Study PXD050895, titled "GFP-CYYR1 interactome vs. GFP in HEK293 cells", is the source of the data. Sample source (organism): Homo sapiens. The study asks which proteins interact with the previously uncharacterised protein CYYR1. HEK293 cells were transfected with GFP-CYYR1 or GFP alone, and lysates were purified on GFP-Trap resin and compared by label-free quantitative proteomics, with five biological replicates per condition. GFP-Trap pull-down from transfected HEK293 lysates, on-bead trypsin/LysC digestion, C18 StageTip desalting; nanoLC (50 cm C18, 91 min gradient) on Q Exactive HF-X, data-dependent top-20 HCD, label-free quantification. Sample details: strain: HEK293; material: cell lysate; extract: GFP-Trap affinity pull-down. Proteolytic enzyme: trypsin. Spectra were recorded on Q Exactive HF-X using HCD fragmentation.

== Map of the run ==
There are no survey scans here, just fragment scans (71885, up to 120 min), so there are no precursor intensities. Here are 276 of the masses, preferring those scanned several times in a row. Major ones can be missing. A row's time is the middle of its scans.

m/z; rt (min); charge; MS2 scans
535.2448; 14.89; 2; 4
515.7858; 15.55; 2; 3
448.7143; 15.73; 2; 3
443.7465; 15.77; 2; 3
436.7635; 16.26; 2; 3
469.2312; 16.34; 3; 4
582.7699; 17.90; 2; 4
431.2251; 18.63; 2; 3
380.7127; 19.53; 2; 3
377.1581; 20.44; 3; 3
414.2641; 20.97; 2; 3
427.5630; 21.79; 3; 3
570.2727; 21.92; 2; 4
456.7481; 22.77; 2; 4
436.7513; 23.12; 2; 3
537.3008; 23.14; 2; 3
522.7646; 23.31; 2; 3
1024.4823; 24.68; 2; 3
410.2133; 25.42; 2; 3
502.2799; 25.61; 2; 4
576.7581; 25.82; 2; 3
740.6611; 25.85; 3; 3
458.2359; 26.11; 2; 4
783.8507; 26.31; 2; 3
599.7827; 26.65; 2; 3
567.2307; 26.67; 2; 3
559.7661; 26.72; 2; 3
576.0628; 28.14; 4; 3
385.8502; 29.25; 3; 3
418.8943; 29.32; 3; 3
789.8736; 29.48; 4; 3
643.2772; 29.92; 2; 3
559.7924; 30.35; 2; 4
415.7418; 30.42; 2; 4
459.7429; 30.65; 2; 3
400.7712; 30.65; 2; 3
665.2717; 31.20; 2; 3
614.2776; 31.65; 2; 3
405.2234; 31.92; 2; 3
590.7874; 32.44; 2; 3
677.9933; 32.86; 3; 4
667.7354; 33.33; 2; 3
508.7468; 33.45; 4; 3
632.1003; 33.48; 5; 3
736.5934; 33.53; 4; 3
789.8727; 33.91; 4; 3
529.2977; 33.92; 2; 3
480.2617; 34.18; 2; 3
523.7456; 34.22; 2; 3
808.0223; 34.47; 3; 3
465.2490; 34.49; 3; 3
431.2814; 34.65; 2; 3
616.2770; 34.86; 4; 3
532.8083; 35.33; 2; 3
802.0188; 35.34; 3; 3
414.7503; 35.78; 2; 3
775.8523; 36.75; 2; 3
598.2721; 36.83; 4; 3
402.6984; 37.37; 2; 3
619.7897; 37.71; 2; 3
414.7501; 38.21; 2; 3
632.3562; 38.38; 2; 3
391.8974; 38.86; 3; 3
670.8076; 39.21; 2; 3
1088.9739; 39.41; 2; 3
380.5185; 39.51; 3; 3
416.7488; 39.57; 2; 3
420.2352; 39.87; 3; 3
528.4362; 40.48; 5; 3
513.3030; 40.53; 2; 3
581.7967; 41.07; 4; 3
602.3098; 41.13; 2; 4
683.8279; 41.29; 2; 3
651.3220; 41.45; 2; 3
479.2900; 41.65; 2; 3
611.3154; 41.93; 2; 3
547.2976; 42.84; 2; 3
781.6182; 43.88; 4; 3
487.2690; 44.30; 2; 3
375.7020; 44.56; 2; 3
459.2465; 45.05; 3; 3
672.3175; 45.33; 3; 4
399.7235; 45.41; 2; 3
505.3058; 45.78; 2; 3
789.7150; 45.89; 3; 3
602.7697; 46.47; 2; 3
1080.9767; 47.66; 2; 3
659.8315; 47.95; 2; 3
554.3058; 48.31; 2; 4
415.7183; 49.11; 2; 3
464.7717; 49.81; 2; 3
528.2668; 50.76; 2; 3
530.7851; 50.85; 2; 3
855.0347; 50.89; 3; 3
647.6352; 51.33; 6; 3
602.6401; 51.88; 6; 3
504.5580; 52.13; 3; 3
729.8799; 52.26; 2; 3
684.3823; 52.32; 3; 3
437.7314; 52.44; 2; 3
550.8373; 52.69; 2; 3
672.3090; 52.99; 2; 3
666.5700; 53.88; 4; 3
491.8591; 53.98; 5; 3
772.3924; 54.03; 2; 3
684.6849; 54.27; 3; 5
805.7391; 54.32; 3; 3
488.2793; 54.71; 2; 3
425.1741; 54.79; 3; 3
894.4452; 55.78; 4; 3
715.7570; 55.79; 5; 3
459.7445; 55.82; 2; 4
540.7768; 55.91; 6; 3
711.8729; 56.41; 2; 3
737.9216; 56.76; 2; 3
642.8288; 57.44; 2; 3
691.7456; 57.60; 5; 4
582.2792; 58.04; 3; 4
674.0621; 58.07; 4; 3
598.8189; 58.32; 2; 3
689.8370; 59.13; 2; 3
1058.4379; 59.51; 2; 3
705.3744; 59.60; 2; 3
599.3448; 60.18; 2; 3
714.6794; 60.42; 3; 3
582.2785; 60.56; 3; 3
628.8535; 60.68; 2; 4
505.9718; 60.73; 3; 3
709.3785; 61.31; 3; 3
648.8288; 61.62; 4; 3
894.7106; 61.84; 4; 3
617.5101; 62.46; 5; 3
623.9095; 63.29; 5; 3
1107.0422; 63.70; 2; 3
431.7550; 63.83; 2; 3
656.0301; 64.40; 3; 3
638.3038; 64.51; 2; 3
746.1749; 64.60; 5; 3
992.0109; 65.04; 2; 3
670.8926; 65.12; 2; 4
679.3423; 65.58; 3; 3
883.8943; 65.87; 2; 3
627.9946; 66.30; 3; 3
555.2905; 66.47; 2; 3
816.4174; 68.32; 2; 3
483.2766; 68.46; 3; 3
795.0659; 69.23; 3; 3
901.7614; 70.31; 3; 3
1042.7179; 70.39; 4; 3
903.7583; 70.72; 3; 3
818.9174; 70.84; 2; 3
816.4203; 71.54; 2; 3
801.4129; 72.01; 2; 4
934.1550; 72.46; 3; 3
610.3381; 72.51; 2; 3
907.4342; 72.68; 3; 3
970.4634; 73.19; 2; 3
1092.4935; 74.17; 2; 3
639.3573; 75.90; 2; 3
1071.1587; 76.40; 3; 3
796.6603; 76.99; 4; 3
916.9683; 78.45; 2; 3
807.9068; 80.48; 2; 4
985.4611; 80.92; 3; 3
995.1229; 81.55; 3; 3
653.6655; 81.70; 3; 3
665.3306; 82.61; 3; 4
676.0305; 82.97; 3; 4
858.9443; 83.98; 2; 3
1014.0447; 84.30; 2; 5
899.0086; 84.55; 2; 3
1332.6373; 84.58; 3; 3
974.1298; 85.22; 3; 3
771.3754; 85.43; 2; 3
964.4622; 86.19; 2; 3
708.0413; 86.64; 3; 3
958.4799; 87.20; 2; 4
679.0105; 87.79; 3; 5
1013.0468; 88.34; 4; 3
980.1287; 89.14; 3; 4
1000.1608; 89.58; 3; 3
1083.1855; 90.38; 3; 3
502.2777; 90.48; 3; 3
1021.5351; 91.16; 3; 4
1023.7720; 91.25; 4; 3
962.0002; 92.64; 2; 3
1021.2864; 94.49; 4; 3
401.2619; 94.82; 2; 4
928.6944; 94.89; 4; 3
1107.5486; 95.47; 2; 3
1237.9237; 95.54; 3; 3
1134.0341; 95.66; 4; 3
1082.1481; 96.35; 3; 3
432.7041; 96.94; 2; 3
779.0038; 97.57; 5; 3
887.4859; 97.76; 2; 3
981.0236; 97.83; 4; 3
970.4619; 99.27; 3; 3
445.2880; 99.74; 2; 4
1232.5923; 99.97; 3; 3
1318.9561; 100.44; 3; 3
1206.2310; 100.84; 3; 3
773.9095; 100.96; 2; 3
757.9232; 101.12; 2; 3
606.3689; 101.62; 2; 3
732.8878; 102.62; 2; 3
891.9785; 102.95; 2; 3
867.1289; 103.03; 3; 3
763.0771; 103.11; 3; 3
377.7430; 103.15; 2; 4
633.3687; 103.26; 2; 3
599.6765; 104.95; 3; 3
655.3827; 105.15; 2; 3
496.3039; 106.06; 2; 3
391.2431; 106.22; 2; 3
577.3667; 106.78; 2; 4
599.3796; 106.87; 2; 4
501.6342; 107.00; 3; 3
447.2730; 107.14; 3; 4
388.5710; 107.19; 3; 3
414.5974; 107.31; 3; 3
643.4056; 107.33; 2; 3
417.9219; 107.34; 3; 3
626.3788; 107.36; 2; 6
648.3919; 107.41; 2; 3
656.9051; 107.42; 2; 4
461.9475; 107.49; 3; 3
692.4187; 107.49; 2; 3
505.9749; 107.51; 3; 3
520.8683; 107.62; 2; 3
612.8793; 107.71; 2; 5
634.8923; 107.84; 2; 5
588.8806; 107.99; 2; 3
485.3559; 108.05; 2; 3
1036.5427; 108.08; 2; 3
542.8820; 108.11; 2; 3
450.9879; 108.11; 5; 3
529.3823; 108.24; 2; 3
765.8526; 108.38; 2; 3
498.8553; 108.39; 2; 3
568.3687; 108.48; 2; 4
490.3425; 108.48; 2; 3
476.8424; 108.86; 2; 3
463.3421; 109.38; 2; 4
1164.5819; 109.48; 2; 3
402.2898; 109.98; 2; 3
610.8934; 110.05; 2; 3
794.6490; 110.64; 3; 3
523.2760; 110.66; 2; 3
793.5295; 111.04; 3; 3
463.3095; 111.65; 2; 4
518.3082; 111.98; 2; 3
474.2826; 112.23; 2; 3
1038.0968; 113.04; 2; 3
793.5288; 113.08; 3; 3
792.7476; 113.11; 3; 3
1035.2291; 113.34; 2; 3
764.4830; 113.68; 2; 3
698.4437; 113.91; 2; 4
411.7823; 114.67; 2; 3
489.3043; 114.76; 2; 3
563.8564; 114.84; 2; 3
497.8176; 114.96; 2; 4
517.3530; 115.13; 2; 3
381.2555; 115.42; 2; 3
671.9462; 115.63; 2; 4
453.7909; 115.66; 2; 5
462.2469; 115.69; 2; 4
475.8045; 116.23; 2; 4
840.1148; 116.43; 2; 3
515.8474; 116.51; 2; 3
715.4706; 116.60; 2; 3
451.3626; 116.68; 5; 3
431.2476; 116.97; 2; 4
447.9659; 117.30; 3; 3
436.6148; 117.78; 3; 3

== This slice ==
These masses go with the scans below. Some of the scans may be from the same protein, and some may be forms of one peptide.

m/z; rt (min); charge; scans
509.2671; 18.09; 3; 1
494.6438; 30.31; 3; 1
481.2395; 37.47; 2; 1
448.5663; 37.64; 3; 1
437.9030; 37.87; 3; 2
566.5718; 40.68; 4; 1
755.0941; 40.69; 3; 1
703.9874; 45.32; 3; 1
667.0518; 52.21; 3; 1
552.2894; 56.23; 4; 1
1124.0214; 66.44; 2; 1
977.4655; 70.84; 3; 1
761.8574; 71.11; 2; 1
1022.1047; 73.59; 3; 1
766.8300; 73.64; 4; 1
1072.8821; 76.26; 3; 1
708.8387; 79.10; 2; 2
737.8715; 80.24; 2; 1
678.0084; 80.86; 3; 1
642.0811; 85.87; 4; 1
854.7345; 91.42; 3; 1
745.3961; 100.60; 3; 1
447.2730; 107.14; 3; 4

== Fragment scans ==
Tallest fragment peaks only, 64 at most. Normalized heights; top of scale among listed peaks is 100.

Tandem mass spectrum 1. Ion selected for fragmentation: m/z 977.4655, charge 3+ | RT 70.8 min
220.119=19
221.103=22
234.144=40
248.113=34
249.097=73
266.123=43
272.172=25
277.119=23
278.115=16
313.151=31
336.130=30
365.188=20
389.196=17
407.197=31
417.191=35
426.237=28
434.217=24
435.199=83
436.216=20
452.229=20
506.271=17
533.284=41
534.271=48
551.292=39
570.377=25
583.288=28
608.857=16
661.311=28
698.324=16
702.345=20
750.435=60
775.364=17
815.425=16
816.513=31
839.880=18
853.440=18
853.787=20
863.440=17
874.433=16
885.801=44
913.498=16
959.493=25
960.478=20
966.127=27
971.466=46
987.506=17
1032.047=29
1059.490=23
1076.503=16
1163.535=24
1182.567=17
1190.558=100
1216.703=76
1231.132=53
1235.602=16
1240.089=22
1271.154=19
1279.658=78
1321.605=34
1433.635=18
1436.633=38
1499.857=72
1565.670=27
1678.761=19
Marked peaks:
mz,ion
234.144,y2
248.113,b2-H2O
249.097,b2-NH3
266.123,b2
277.119,int FE
313.151,int PSQ
336.130,b3-NH3
365.188,y3
426.237,int PSQI
434.217,b4-H2O
435.199,b4-NH3
436.216,y4
452.229,b4
533.284,b5-H2O
534.271,b5-NH3
551.292,b5
583.288,y5
661.311,y12(2+)
698.324,y6
702.345,int PSQIFE
839.880,y15(2+)
863.440,b8
959.493,b9-NH3
971.466,b18(2+)
1059.490,y9-NH3
1076.503,y9
1163.535,y10
1190.558,y21(2+)
1235.602,b11-NH3
1240.089,y22(2+)
1321.605,y12
1436.633,y13
1565.670,y14
1678.761,y15
Best hit: QHSVVPSQIFELEDGTSSYKDFAMSK 0.99
Probable co-eluting peptide: YGGPPPDSVYSGQQPSVGTEIFVGKIPR [z=3] - y2 272.172, b3 278.115, y7 816.513, y11 1216.703, b14 1433.635, y14 1499.857

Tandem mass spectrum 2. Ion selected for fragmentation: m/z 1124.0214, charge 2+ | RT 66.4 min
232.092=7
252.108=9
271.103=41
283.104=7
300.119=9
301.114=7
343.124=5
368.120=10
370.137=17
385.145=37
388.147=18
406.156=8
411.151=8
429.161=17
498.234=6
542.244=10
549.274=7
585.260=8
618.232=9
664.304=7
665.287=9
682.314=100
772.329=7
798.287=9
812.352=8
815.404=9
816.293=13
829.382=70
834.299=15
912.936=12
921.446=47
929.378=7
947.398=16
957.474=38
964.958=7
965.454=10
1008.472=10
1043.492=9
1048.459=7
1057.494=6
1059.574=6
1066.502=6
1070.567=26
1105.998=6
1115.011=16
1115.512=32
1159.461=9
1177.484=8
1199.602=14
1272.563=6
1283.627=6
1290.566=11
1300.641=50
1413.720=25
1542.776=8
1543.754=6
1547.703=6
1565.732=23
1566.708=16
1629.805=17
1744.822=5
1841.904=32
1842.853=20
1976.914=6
Marked peaks:
mz,ion
232.092,b3
252.108,int NH
271.103,y2
300.119,int SPD
301.114,b4-H2O
368.120,y3-NH3
385.145,y3
388.147,b5-H2O
406.156,b5
429.161,int PDSE
498.234,y4
542.244,int PDSEI
549.274,int PSINH
585.260,y5
618.232,b7
664.304,y6-H2O
665.287,y6-NH3
682.314,y6
812.352,y7-NH3
815.404,y14(2+)
816.293,b9-H2O
829.382,y7
834.299,b9
912.936,y16-NH3(2+)
921.446,y16(2+)
929.378,b10-H2O
947.398,b10
957.474,y8
964.958,y17(2+)
965.454,y17(2+) 13C
1008.472,y18(2+)
1043.492,y19-NH3(2+)
1048.459,b11
1057.494,b20(2+)
1070.567,y9
1115.011,precursor-H2O(2+)
1115.512,precursor-NH3(2+)
1159.461,b12-H2O
1177.484,b12
1199.602,y10
1272.563,b13-H2O
1283.627,y11-NH3
1290.566,b13
1300.641,y11
1413.720,y12
1542.776,y13
1547.703,b15-H2O
1565.732,b15
1629.805,y14
1744.822,y15
1841.904,y16
1976.914,b19
Best hit: SGSSSPDSEITELKFPSINHD 0.99

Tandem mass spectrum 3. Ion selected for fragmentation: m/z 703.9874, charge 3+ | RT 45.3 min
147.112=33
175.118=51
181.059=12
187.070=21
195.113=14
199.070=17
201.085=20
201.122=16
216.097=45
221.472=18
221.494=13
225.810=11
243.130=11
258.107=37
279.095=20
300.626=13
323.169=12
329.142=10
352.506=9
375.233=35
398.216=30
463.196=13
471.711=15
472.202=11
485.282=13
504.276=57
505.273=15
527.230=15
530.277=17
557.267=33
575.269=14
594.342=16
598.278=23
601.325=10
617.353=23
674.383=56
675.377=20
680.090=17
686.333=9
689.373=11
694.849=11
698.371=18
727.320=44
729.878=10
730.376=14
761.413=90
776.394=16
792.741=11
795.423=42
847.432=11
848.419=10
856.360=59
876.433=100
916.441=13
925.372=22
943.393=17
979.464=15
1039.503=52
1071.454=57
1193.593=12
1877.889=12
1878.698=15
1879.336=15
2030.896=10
Marked peaks:
mz,ion
175.118,y1
201.085,int EA
201.122,int SL
216.097,int SQ
279.095,int YD
375.233,y3
463.196,b9-H2O(2+)
472.202,b9(2+)
504.276,y4
527.230,b10-H2O(2+)
575.269,y10-H2O(2+)
598.278,b6
617.353,y5
674.383,y6
727.320,b7
761.413,y7
856.360,b8
876.433,y8
925.372,b9-H2O
943.393,b9
1039.503,y9
1071.454,b10
Best hit: KGPDEAEESQYDSGIESLR 0.99

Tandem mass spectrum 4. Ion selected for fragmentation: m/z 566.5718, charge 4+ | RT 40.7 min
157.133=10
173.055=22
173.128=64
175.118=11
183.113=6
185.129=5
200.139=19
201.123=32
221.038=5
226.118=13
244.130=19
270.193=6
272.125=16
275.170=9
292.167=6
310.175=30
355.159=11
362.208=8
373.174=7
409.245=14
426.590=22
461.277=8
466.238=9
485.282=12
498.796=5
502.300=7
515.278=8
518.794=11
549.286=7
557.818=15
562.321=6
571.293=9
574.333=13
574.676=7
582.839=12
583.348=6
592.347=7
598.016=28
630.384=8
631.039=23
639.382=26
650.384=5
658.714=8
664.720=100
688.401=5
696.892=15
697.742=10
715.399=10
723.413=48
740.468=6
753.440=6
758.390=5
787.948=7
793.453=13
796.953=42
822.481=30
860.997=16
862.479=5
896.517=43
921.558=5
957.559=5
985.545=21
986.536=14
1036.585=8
Marked peaks:
mz,ion
173.055,b2
175.118,y1
244.130,a3
272.125,b3
355.159,b4-H2O
373.174,b4
562.321,precursor-NH3(4+)
574.333,y16(3+)
598.016,y17(3+)
631.039,y18(3+)
664.720,y19(3+)
697.742,y20(3+)
860.997,y16(2+)
896.517,y17(2+)
985.545,b20-H2O(2+)
Best hit: DGVTVAVISGEALGIKSKVYTR 0.90

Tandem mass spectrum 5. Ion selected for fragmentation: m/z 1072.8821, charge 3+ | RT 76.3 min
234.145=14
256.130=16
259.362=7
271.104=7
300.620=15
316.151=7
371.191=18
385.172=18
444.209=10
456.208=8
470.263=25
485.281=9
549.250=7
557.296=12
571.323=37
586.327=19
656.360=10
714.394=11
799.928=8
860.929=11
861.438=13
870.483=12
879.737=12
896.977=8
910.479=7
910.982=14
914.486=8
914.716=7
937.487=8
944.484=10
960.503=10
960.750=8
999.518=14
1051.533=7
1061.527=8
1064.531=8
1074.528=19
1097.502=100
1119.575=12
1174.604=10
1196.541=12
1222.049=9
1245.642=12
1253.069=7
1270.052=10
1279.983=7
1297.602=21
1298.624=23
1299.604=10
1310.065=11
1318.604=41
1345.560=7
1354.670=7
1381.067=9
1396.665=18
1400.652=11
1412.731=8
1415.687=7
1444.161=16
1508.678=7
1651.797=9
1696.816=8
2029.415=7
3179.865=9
Marked peaks:
mz,ion
316.151,int VTN[+0.9840]
456.208,y7-H2O(2+)
549.250,y9(2+)
861.438,b16(2+)
910.982,b17(2+)
960.503,b18(2+)
1097.502,y9
1196.541,y10
1297.602,y11
1396.665,y12
Best hit: MKEIAEAYLGKTVTN[+0.9840]AVVTVPAYFNDSQR 0.45 / something else 0.55

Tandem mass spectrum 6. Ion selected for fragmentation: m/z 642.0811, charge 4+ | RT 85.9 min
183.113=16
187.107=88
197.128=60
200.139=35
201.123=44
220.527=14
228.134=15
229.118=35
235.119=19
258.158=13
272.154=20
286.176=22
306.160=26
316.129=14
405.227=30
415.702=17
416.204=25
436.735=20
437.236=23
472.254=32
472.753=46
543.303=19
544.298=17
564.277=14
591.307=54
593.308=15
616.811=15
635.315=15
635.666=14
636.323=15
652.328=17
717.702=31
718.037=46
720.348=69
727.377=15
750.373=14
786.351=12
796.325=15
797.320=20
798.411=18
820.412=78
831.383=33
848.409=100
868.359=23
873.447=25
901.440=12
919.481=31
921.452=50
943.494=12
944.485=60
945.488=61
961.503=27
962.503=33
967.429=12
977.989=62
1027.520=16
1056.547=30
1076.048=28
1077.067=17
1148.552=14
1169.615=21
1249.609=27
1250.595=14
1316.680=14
Marked peaks:
mz,ion
187.107,b2
286.176,b3
652.328,y16(3+)
717.702,y18(3+)
718.037,y18(3+) 13C
727.377,y12(2+)
820.412,y7
873.447,b15(2+)
919.481,y8
921.452,y15(2+)
977.989,y16(2+)
1027.520,y17(2+)
1056.547,y9
1076.048,y18(2+)
1169.615,y10
1249.609,b11
1316.680,y11
Best hit: SVVEPVLSDWHFLHVGTMAWVR 0.98

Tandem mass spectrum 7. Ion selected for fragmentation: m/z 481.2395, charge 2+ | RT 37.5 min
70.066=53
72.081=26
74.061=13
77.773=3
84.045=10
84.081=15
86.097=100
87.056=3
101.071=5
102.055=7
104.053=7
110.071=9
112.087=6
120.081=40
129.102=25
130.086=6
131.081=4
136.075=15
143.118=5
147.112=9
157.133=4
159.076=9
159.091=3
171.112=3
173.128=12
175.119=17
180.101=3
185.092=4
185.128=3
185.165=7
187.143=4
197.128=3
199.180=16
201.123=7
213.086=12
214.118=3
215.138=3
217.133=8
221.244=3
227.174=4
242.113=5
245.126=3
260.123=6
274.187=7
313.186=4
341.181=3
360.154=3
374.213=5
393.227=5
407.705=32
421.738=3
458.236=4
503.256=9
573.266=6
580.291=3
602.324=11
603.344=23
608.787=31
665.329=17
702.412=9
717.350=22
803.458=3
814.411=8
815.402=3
Marked peaks:
mz,ion
70.066,imm P
72.081,imm V
84.045,imm E-H2O
101.071,imm Q
102.055,imm E
112.087,imm R-NH3
120.081,imm F
175.119,y1
217.133,a2
245.126,b2
360.154,b3
374.213,y3
407.705,y7(2+)
503.256,y4
602.324,y5
717.350,y6
814.411,y7
Best hit: FPDVEAQR 0.99
Probable co-eluting peptide: TGTVSLEVR [z=2] - b2 159.076, b3 260.123, y2 274.187, y5 603.344, y6 702.412, y7 803.458

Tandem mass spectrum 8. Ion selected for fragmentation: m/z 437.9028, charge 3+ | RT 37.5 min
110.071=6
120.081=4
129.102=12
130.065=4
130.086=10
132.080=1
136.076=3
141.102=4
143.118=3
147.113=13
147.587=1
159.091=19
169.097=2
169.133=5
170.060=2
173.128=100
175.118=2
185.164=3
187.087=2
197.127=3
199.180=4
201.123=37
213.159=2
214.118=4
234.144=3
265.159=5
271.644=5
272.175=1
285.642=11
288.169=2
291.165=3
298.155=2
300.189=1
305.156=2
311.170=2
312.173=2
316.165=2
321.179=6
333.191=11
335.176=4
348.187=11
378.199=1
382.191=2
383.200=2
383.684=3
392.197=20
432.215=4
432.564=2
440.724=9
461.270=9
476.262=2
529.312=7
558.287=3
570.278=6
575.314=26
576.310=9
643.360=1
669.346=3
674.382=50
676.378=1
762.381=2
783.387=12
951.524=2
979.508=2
Marked peaks:
mz,ion
110.071,imm H
120.081,imm F
129.102,y1-H2O
130.086,y1-NH3
147.113,y1
147.587,b2(2+)
159.091,imm W
265.159,y4(2+)
285.642,b4(2+)
311.170,int VNP
316.165,y2-NH3
333.191,y2
335.176,b5(2+)
383.684,b6-NH3(2+)
392.197,b6(2+)
432.215,b7-NH3(2+)
440.724,b7(2+)
529.312,y4
570.278,b4
643.360,y5
669.346,b5
783.387,b6
979.508,b8
Best hit: HRFEVNPVWK 0.99

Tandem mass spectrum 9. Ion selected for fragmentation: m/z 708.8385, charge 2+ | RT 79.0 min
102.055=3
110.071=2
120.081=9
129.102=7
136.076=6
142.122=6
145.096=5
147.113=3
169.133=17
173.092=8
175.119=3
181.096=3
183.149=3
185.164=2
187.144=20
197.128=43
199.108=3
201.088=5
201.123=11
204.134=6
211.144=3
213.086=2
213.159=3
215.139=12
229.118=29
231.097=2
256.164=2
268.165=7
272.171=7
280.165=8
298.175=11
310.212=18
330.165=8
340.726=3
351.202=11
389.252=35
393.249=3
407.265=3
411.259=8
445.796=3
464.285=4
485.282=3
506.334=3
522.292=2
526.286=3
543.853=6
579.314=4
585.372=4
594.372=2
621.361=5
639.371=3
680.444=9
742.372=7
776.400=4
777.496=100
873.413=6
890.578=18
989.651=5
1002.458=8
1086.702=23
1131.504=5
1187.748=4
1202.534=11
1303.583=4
Marked peaks:
mz,ion
102.055,imm E
120.081,imm F
129.102,y1-H2O
136.076,imm Y
147.113,y1
187.144,a2
197.128,b2-H2O
204.134,y2
215.139,b2
268.165,b3-H2O
351.202,y3
464.285,y4
579.314,y5
742.372,y6
873.413,y7
1002.458,y8
1131.504,y9
1202.534,y10
1303.583,y11
Best hit: ITAEEMYDIFGK 0.99

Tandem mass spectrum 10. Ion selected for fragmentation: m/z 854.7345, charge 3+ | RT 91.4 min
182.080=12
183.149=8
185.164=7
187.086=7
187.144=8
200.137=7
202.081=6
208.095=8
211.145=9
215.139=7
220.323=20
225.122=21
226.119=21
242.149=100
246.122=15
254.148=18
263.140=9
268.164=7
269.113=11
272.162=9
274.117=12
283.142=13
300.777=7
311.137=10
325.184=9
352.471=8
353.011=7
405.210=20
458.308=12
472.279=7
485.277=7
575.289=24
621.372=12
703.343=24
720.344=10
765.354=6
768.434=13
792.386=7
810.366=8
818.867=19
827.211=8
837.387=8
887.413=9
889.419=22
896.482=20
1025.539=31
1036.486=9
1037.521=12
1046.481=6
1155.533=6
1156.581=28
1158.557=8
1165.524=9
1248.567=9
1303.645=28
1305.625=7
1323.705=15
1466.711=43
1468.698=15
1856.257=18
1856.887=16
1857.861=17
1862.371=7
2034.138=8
Marked peaks:
mz,ion
246.122,a2
274.117,b2
575.289,y5
703.343,y6
810.366,y13-NH3(2+)
818.867,y13(2+)
889.419,y7
1036.486,y8
1165.524,y9
1248.567,y10-CH4SO
Best hit: SWGGYVLYPQVM[+15.9949]EFWQGQTNR 0.90
Probable co-eluting peptide: LQYFMEQFYGIIR [z=2] - b2 242.149, b3 405.210, y6 768.434, y8 1025.539, y10 1303.645

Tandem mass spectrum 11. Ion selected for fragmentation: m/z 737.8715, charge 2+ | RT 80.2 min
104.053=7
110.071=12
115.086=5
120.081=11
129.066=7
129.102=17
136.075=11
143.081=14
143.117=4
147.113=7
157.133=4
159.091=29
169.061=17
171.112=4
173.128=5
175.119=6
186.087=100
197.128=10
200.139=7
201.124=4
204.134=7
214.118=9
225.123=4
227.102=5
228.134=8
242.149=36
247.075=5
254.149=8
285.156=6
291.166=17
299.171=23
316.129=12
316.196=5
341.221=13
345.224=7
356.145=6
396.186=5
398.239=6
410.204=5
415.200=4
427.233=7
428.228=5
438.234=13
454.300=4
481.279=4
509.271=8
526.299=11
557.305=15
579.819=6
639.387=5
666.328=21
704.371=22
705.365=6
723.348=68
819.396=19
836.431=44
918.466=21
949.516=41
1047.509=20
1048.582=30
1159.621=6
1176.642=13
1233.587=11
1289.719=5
Marked peaks:
mz,ion
115.086,a2
120.081,imm F
143.081,b2
159.091,imm W
175.119,y1
242.149,b3
345.224,y3
410.204,y7(2+)
415.200,int VWE
428.228,b4
557.305,y5
704.371,y6
819.396,y7
918.466,y8
1047.509,y9
1233.587,y10
Best hit: AAVWEVDFPDVAR 0.99
Probable co-eluting peptide: GQIQVILGPMFSGK [z=2] - y1 147.113, b2 186.087, y2 204.134, y3 291.166, b3 299.171, y4 438.234, b5 526.299, y6 666.328, y7 723.348, y8 836.431, y9 949.516, y10 1048.582, y11 1176.642, y12 1289.719

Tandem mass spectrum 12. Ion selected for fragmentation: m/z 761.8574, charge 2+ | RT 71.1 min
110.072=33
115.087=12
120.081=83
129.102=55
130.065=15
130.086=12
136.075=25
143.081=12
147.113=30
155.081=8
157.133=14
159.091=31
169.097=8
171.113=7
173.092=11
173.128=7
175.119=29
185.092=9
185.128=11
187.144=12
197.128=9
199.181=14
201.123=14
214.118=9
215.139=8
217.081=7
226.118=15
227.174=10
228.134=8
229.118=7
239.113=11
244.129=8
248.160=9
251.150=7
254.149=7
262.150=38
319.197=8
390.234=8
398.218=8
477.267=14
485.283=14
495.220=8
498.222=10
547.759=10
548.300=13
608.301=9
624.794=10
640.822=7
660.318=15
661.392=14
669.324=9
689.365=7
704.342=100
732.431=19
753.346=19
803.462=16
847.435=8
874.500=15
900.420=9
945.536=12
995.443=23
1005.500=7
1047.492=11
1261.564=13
Marked peaks:
mz,ion
120.081,imm F
175.119,y1
262.150,y2
704.342,y11(2+)
753.346,y6
900.420,y7
1047.492,y8
1261.564,b10
Best hit: DGFRFFTNFESR 0.99

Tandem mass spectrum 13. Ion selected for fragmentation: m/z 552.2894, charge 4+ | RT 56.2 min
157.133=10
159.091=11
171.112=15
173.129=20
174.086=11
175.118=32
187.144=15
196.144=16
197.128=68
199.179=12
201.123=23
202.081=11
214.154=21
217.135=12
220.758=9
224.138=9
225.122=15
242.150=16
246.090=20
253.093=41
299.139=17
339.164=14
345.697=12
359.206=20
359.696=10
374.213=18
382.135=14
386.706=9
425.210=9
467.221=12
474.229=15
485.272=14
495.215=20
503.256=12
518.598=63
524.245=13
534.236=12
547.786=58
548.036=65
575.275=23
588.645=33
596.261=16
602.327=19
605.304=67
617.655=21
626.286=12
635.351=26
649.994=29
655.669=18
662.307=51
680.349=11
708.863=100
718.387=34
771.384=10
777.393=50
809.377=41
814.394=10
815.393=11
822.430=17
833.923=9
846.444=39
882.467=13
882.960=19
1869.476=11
Against scan 7, this peptide measures about 1244.66 Da heavier. Recurring here: scan 7's y1, y3, y4, y5 and y7.
Marked peaks:
mz,ion
171.112,int GL
174.086,int NS-CO
175.118,y1
202.081,int NS
214.154,a2
224.138,b2-H2O
225.122,b2-NH3
242.150,b2
339.164,b3-NH3
374.213,y3
386.706,b7-H2O(2+)
425.210,b4-H2O
503.256,y4
518.598,y13(3+)
547.786,precursor-H2O(4+)
548.036,precursor-NH3(4+)
588.645,y15(3+)
602.327,y5
617.655,y16(3+)
635.351,b6-H2O
655.669,y17(3+)
680.349,y11(2+)
708.863,y12(2+)
777.393,y13(2+)
814.394,y7
882.467,y15(2+)
Best hit: QLNSPLHGLERFPDVEAQR 0.99

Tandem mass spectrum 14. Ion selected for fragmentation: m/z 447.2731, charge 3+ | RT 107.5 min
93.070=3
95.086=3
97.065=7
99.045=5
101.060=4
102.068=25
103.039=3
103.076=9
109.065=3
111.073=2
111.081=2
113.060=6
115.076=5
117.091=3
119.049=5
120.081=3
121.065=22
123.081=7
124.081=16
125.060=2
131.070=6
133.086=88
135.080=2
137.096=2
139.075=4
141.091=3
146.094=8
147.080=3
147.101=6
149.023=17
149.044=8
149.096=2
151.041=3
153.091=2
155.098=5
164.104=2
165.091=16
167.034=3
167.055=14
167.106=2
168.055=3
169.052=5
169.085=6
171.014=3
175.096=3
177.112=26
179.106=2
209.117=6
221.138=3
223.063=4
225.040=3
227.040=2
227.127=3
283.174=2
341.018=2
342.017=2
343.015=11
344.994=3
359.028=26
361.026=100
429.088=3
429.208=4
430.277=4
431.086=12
Marked peaks: no assignments
Best hit: no reliable match

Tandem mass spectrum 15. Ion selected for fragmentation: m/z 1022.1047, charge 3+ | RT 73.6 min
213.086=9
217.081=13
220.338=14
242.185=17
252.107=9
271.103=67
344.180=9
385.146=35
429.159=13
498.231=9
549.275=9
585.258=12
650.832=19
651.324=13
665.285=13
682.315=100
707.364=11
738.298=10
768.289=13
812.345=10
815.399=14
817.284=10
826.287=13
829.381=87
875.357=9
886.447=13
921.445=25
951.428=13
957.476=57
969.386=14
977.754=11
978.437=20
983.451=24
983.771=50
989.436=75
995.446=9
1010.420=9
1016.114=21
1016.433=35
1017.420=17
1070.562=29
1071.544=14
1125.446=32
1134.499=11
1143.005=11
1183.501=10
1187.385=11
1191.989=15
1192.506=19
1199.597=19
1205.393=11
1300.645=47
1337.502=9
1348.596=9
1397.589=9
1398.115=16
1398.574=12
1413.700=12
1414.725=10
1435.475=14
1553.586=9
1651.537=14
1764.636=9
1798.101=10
Compared with scan 2, this peptide measures about 817.26 Da heavier. The peaks in common include scan 2's y6, y7, y8, y9, y10, y11, y14(2+) and y16(2+). Shifted by that mass: scan 2's b7 to 1435.475 (b13 here), b9 to 1651.537 (b15 here), b10 to 1764.636 (b16 here).
Marked peaks:
mz,ion
213.086,int PD
217.081,b2
242.185,int LK
252.107,int NH
271.103,y2
344.180,int EIT
385.146,y3
429.159,int PDSE
498.231,y4
549.275,int PSINH
585.258,y5
650.832,y11(2+)
665.285,y6-NH3
682.315,y6
707.364,y12(2+)
738.298,b6
812.345,y7-NH3
815.399,y14(2+)
817.284,b15-H2O(2+)
826.287,b15(2+)
829.381,y7
921.445,y16(2+)
957.476,y8
969.386,b9
989.436,precursor-H3PO4(3+)
1016.114,precursor-H2O(3+)
1016.433,precursor-NH3(3+)
1070.562,y9
1125.446,b11-H3PO4
1143.005,b21-H3PO4(2+)
1183.501,b21-NH3(2+)
1191.989,b21(2+)
1199.597,y10
1205.393,b11-H2O
1300.645,y11
1337.502,b13-H3PO4
1348.596,b25-H3PO4(2+)
1397.589,b25(2+)
1435.475,b13
1553.586,b15-H3PO4
1651.537,b15
1764.636,b16
Best hit: DTYSDRSGSSS[+79.9663]PDSEITELKFPSINHD 0.70 / DTYSDRSGSS[+79.9663]SPDSEITELKFPSINHD 0.20
The fragments leave the site open.

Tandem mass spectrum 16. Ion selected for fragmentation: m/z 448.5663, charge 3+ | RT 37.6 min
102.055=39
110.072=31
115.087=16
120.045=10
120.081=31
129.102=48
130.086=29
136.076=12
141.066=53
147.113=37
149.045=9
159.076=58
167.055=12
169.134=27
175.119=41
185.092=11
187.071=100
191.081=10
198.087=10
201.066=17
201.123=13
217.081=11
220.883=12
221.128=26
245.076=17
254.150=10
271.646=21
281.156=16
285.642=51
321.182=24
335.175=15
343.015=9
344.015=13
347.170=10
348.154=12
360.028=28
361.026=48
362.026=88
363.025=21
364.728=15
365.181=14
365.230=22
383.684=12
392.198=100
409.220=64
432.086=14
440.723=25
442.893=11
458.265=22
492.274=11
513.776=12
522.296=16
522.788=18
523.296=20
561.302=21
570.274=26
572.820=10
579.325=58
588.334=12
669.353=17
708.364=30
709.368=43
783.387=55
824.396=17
Compared with scan 8, this peptide measures about 31.99 Da heavier. Recurring here: that scan's b4, b4(2+), b5(2+), b6, b6(2+), b7(2+) and y1. Moved by the same mass, divided by the ion's charge: that scan's y2 to 365.181, y4 to 561.302, y4(2+) to 281.156.
Marked peaks:
mz,ion
102.055,imm E
110.072,imm H
120.081,imm F
129.102,y1-H2O
130.086,y1-NH3
147.113,y1
281.156,y4(2+)
285.642,b4(2+)
335.175,b5(2+)
347.170,y2-H2O
348.154,y2-NH3
365.181,y2
383.684,b6-NH3(2+)
392.198,b6(2+)
440.723,b7(2+)
442.893,precursor-NH3(3+)
561.302,y4
570.274,b4
783.387,b6
Best hit: HRFEVNPVW[+31.9898]K 0.90

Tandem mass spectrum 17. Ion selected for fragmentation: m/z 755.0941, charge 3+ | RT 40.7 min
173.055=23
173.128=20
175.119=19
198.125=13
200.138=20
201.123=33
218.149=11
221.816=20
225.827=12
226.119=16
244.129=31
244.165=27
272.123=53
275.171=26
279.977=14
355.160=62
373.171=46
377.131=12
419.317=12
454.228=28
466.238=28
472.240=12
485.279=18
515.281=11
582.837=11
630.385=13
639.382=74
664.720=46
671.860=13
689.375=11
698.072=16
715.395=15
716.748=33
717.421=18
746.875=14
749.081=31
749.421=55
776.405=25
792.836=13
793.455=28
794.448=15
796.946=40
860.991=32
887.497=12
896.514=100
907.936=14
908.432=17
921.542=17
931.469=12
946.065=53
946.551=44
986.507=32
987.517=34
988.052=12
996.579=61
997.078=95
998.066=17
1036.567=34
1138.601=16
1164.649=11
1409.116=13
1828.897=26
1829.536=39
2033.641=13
Same neutral mass as scan 4, in a different charge state and at about the same time. Shared peaks include scan 4's b2, b3, b4, y1, y16(2+), y17(2+) and y19(3+).
Marked peaks:
mz,ion
173.055,b2
175.119,y1
244.129,a3
272.123,b3
355.160,b4-H2O
373.171,b4
454.228,b5-H2O
472.240,b5
664.720,y19(3+)
716.748,y21(3+)
749.081,precursor-H2O(3+)
749.421,precursor-NH3(3+)
860.991,y16(2+)
896.514,y17(2+)
946.065,y18(2+)
988.052,y19-NH3(2+)
996.579,y19(2+)
997.078,y19(2+) 13C
1036.567,b21-NH3(2+)
Best hit: DGVTVAVISGEALGIKSKVYTR 0.90

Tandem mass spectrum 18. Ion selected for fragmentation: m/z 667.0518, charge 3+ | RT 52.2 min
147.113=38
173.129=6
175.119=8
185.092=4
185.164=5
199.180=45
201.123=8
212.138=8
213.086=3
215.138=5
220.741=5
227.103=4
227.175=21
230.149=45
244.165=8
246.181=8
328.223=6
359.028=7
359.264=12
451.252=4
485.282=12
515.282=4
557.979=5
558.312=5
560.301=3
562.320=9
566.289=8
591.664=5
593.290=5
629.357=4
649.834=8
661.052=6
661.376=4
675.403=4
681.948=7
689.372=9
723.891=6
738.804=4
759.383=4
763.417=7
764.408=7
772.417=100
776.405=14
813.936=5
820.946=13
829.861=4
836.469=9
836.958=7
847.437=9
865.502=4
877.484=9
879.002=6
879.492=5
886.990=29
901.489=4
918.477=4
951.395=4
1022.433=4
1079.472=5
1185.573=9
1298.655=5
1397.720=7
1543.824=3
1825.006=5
Marked peaks:
mz,ion
147.113,y1
185.092,int PS
199.180,a2
212.138,int TK-H2O
215.138,int IT
227.175,b2
230.149,int TK
246.181,y2
328.223,b3
359.264,y3
557.979,y15(3+)
558.312,y15(3+) 13C
562.320,b11-H2O(2+)
591.664,y16(3+)
629.357,y17(3+)
661.052,precursor-H2O(3+)
661.376,precursor-NH3(3+)
723.891,y13(2+)
763.417,y14-H2O(2+)
772.417,y14(2+)
820.946,b15(2+)
836.469,y15(2+)
877.484,b16(2+)
886.990,y16(2+)
1543.824,y14
Best hit: LITKPSEGTTLRVEDLVK 0.90

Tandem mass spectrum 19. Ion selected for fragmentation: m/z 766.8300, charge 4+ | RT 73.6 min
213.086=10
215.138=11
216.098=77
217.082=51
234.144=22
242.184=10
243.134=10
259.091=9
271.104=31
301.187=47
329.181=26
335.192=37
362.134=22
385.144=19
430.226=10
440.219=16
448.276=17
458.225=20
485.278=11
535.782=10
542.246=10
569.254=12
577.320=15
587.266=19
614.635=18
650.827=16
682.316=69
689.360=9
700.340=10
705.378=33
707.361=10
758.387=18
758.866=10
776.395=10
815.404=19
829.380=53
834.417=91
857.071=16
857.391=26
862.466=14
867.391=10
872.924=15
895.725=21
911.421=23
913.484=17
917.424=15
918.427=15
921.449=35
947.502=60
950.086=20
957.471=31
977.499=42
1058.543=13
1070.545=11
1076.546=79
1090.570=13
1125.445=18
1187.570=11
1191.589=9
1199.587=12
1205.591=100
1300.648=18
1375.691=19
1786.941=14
Marked peaks:
mz,ion
217.082,b2
271.104,y2
362.134,b3-H2O
385.144,y3
535.782,y9(2+)
542.246,int PDSEI
614.635,y16(3+)
650.827,y11(2+)
682.316,y6
707.361,y12(2+)
815.404,y14(2+)
829.380,y7
872.924,y15(2+)
895.725,y24(3+)
921.449,y16(2+)
950.086,y25(3+)
957.471,y8
1070.545,y9
1125.445,b11-H3PO4
1199.587,y10
1300.648,y11
Best hit: DTYSDRSGSSS[+79.9663]PDSEITELKFPSINHD 0.25 / DTYSDRS[+79.9663]GSSSPDSEITELKFPSINHD 0.25 / DTYSDRSGS[+79.9663]SSPDSEITELKFPSINHD 0.25 / DTYSDRSGSS[+79.9663]SPDSEITELKFPSINHD 0.10 / something else 0.15
The fragments leave the site open.

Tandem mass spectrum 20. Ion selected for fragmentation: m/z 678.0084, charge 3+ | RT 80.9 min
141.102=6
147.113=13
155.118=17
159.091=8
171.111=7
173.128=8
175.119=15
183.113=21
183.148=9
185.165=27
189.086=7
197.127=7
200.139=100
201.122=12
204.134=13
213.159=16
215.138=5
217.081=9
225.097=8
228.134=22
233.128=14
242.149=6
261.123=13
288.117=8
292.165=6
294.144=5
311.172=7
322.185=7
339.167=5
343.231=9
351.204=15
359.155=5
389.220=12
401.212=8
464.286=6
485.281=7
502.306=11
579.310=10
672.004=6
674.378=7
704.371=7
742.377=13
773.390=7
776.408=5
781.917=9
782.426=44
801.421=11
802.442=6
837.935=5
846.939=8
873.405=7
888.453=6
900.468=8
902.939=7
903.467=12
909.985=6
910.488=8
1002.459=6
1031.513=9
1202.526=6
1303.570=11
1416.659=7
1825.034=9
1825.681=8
Against scan 9, the neutral mass is about 615.34 Da heavier. Recurring here: that scan's y3, y4, y5, y6, y7, y8, y10 and y11.
Marked peaks:
mz,ion
147.113,y1
200.139,a2
204.134,y2
228.134,b2
343.231,int KIT
351.204,y3
389.220,int PYK
464.286,y4
579.310,y5
672.004,precursor-H2O(3+)
742.377,y6
873.405,y7
902.939,y15(2+)
1002.459,y8
1202.526,y10
1303.570,y11
1416.659,y12
Best hit: NLPYKITAEEMYDIFGK 0.99

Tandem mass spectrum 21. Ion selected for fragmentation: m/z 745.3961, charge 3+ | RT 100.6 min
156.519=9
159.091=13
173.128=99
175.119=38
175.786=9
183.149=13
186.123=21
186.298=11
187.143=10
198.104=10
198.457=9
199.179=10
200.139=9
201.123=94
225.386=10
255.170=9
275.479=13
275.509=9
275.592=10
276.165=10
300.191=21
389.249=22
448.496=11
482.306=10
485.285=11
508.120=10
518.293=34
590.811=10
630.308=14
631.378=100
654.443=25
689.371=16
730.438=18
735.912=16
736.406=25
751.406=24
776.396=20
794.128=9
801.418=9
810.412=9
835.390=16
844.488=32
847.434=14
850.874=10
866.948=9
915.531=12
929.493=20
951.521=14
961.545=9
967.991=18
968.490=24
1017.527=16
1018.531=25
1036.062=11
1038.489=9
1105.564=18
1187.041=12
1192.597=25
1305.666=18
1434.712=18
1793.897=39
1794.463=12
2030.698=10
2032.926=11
Marked peaks:
mz,ion
173.128,a2
175.119,y1
186.123,y3-H2O(2+)
201.123,b2
276.165,y2
300.191,b3
389.249,y3
518.293,y4
631.378,y5
730.438,y6
801.418,y15-H2O(2+)
844.488,y7
915.531,y8
929.493,b9
967.991,y18(2+)
968.490,y18(2+) 13C
1017.527,y19(2+)
1018.531,y9
1105.564,y10
1192.597,y11
1305.666,y12
1434.712,y13
Best hit: SLVSDIGKELSSCANVLELTR 0.99

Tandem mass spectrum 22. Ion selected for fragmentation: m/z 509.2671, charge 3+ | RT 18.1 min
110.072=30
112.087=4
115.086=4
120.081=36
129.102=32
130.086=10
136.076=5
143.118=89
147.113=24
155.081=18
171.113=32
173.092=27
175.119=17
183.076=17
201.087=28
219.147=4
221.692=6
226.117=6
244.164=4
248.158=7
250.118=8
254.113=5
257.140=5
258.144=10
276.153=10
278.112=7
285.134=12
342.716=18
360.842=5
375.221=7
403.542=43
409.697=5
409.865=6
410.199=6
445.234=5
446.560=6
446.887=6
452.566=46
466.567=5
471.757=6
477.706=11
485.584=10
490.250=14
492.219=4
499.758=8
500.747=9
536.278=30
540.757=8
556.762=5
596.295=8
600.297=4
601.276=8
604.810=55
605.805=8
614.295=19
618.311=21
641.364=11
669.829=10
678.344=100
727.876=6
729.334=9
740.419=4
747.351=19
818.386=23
Marked peaks:
mz,ion
110.072,imm H
112.087,imm R-NH3
120.081,imm F
129.102,y1-H2O
130.086,y1-NH3
143.118,a2
147.113,y1
171.113,b2
244.164,y2
257.140,int FH-CO
285.134,int FH
342.716,y5(2+)
403.542,y9(3+)
452.566,y10(3+)
471.757,y7(2+)
485.584,y11(3+)
536.278,y8(2+)
596.295,y9-NH3(2+)
604.810,y9(2+)
669.829,y10-NH3(2+)
678.344,y10(2+)
727.876,y11(2+)
Best hit: AVFHEEEQRRPK 0.99
Probable co-eluting peptide: EAAEQDVEK [z=2] - b2 201.087, y2 276.153, y3 375.221, y4 490.250, y5 618.311, y6 747.351, y7 818.386

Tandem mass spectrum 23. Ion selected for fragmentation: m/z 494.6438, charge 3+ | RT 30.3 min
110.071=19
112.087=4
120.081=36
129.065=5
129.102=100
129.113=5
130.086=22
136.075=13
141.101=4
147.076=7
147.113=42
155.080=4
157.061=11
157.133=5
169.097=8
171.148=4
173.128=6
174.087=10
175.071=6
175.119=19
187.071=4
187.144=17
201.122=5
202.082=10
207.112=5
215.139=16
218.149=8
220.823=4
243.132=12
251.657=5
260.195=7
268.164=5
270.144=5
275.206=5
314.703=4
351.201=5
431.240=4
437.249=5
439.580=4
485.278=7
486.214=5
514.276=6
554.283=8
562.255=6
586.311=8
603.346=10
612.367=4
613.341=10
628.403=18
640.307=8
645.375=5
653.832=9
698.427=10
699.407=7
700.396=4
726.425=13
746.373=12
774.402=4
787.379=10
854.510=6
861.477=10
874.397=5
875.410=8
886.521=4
Marked peaks:
mz,ion
112.087,imm R-NH3
129.102,y1-H2O
129.113,imm R
130.086,y1-NH3
147.113,y1
173.128,a2
201.122,b2
260.195,y2
268.164,int PAV
314.703,y6(2+)
485.278,b4
603.346,b11-NH3(2+)
613.341,b5
628.403,y6
698.427,a6
726.425,b6
854.510,b7
Best hit: SLRQQIKPAVTIK 0.99

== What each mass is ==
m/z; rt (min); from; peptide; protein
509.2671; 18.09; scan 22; AVFHEEEQRRPK; AP3D1
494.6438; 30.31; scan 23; SLRQQIKPAVTIK; COMMD2
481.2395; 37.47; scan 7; FPDVEAQR; LCMT2
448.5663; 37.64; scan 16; HRFEVNPVW[+31.9898]K; CTPS1
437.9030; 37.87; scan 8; HRFEVNPVWK; CTPS1
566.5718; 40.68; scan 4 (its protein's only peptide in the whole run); DGVTVAVISGEALGIKSKVYTR; PIR (rests on one peptide)
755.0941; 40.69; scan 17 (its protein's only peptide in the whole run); DGVTVAVISGEALGIKSKVYTR; PIR (rests on one peptide)
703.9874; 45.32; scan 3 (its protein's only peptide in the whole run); KGPDEAEESQYDSGIESLR; NFKBIE (rests on one peptide)
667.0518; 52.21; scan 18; LITKPSEGTTLRVEDLVK; MRE11
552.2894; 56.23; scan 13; QLNSPLHGLERFPDVEAQR; LCMT2
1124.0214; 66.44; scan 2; SGSSSPDSEITELKFPSINHD; CTPS1
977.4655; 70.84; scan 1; QHSVVPSQIFELEDGTSSYKDFAMSK; HNRNPLL
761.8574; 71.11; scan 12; DGFRFFTNFESR; PNPO
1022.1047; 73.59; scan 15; DTYSDRSGSSS[+79.9663]PDSEITELKFPSINHD (site uncertain); CTPS1
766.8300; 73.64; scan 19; DTYSDRSGSSS[+79.9663]PDSEITELKFPSINHD (site uncertain); CTPS1
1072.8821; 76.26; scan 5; MKEIAEAYLGKTVTN[+0.9840]AVVTVPAYFNDSQR (only a guess); HSPA8, if the peptide is right
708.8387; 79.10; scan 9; ITAEEMYDIFGK; SF3B6
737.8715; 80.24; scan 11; AAVWEVDFPDVAR; LCMT2
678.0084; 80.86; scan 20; NLPYKITAEEMYDIFGK; SF3B6
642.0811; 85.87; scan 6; SVVEPVLSDWHFLHVGTMAWVR; LCMT2
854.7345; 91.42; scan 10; SWGGYVLYPQVM[+15.9949]EFWQGQTNR; PNPO
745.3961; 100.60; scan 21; SLVSDIGKELSSCANVLELTR; TRUB1
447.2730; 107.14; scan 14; unlabelled; -

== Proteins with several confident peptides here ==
- Scans 2, 8, 15, 16 and 19: 3 peptides of CTP synthase 1 (CTPS1, P17812). These scans cover residues 480-489 and 565-591 of its 591 residues.
- Scans 6, 7, 11 and 13: 4 peptides of tRNA wybutosine-synthesizing protein 4 (LCMT2, O60294). These scans cover residues 108-120, 237-255 and 502-523 of its 686 residues.
- Scans 9 and 20: 2 peptides of Splicing factor 3B subunit 6 (SF3B6, Q9Y3B4). These scans cover residues 25-41 of its 125 residues.
- Scans 10 and 12: 2 peptides of Pyridoxine-5'-phosphate oxidase (PNPO, Q9NVS9). These scans cover residues 105-116 and 205-225 of its 261 residues.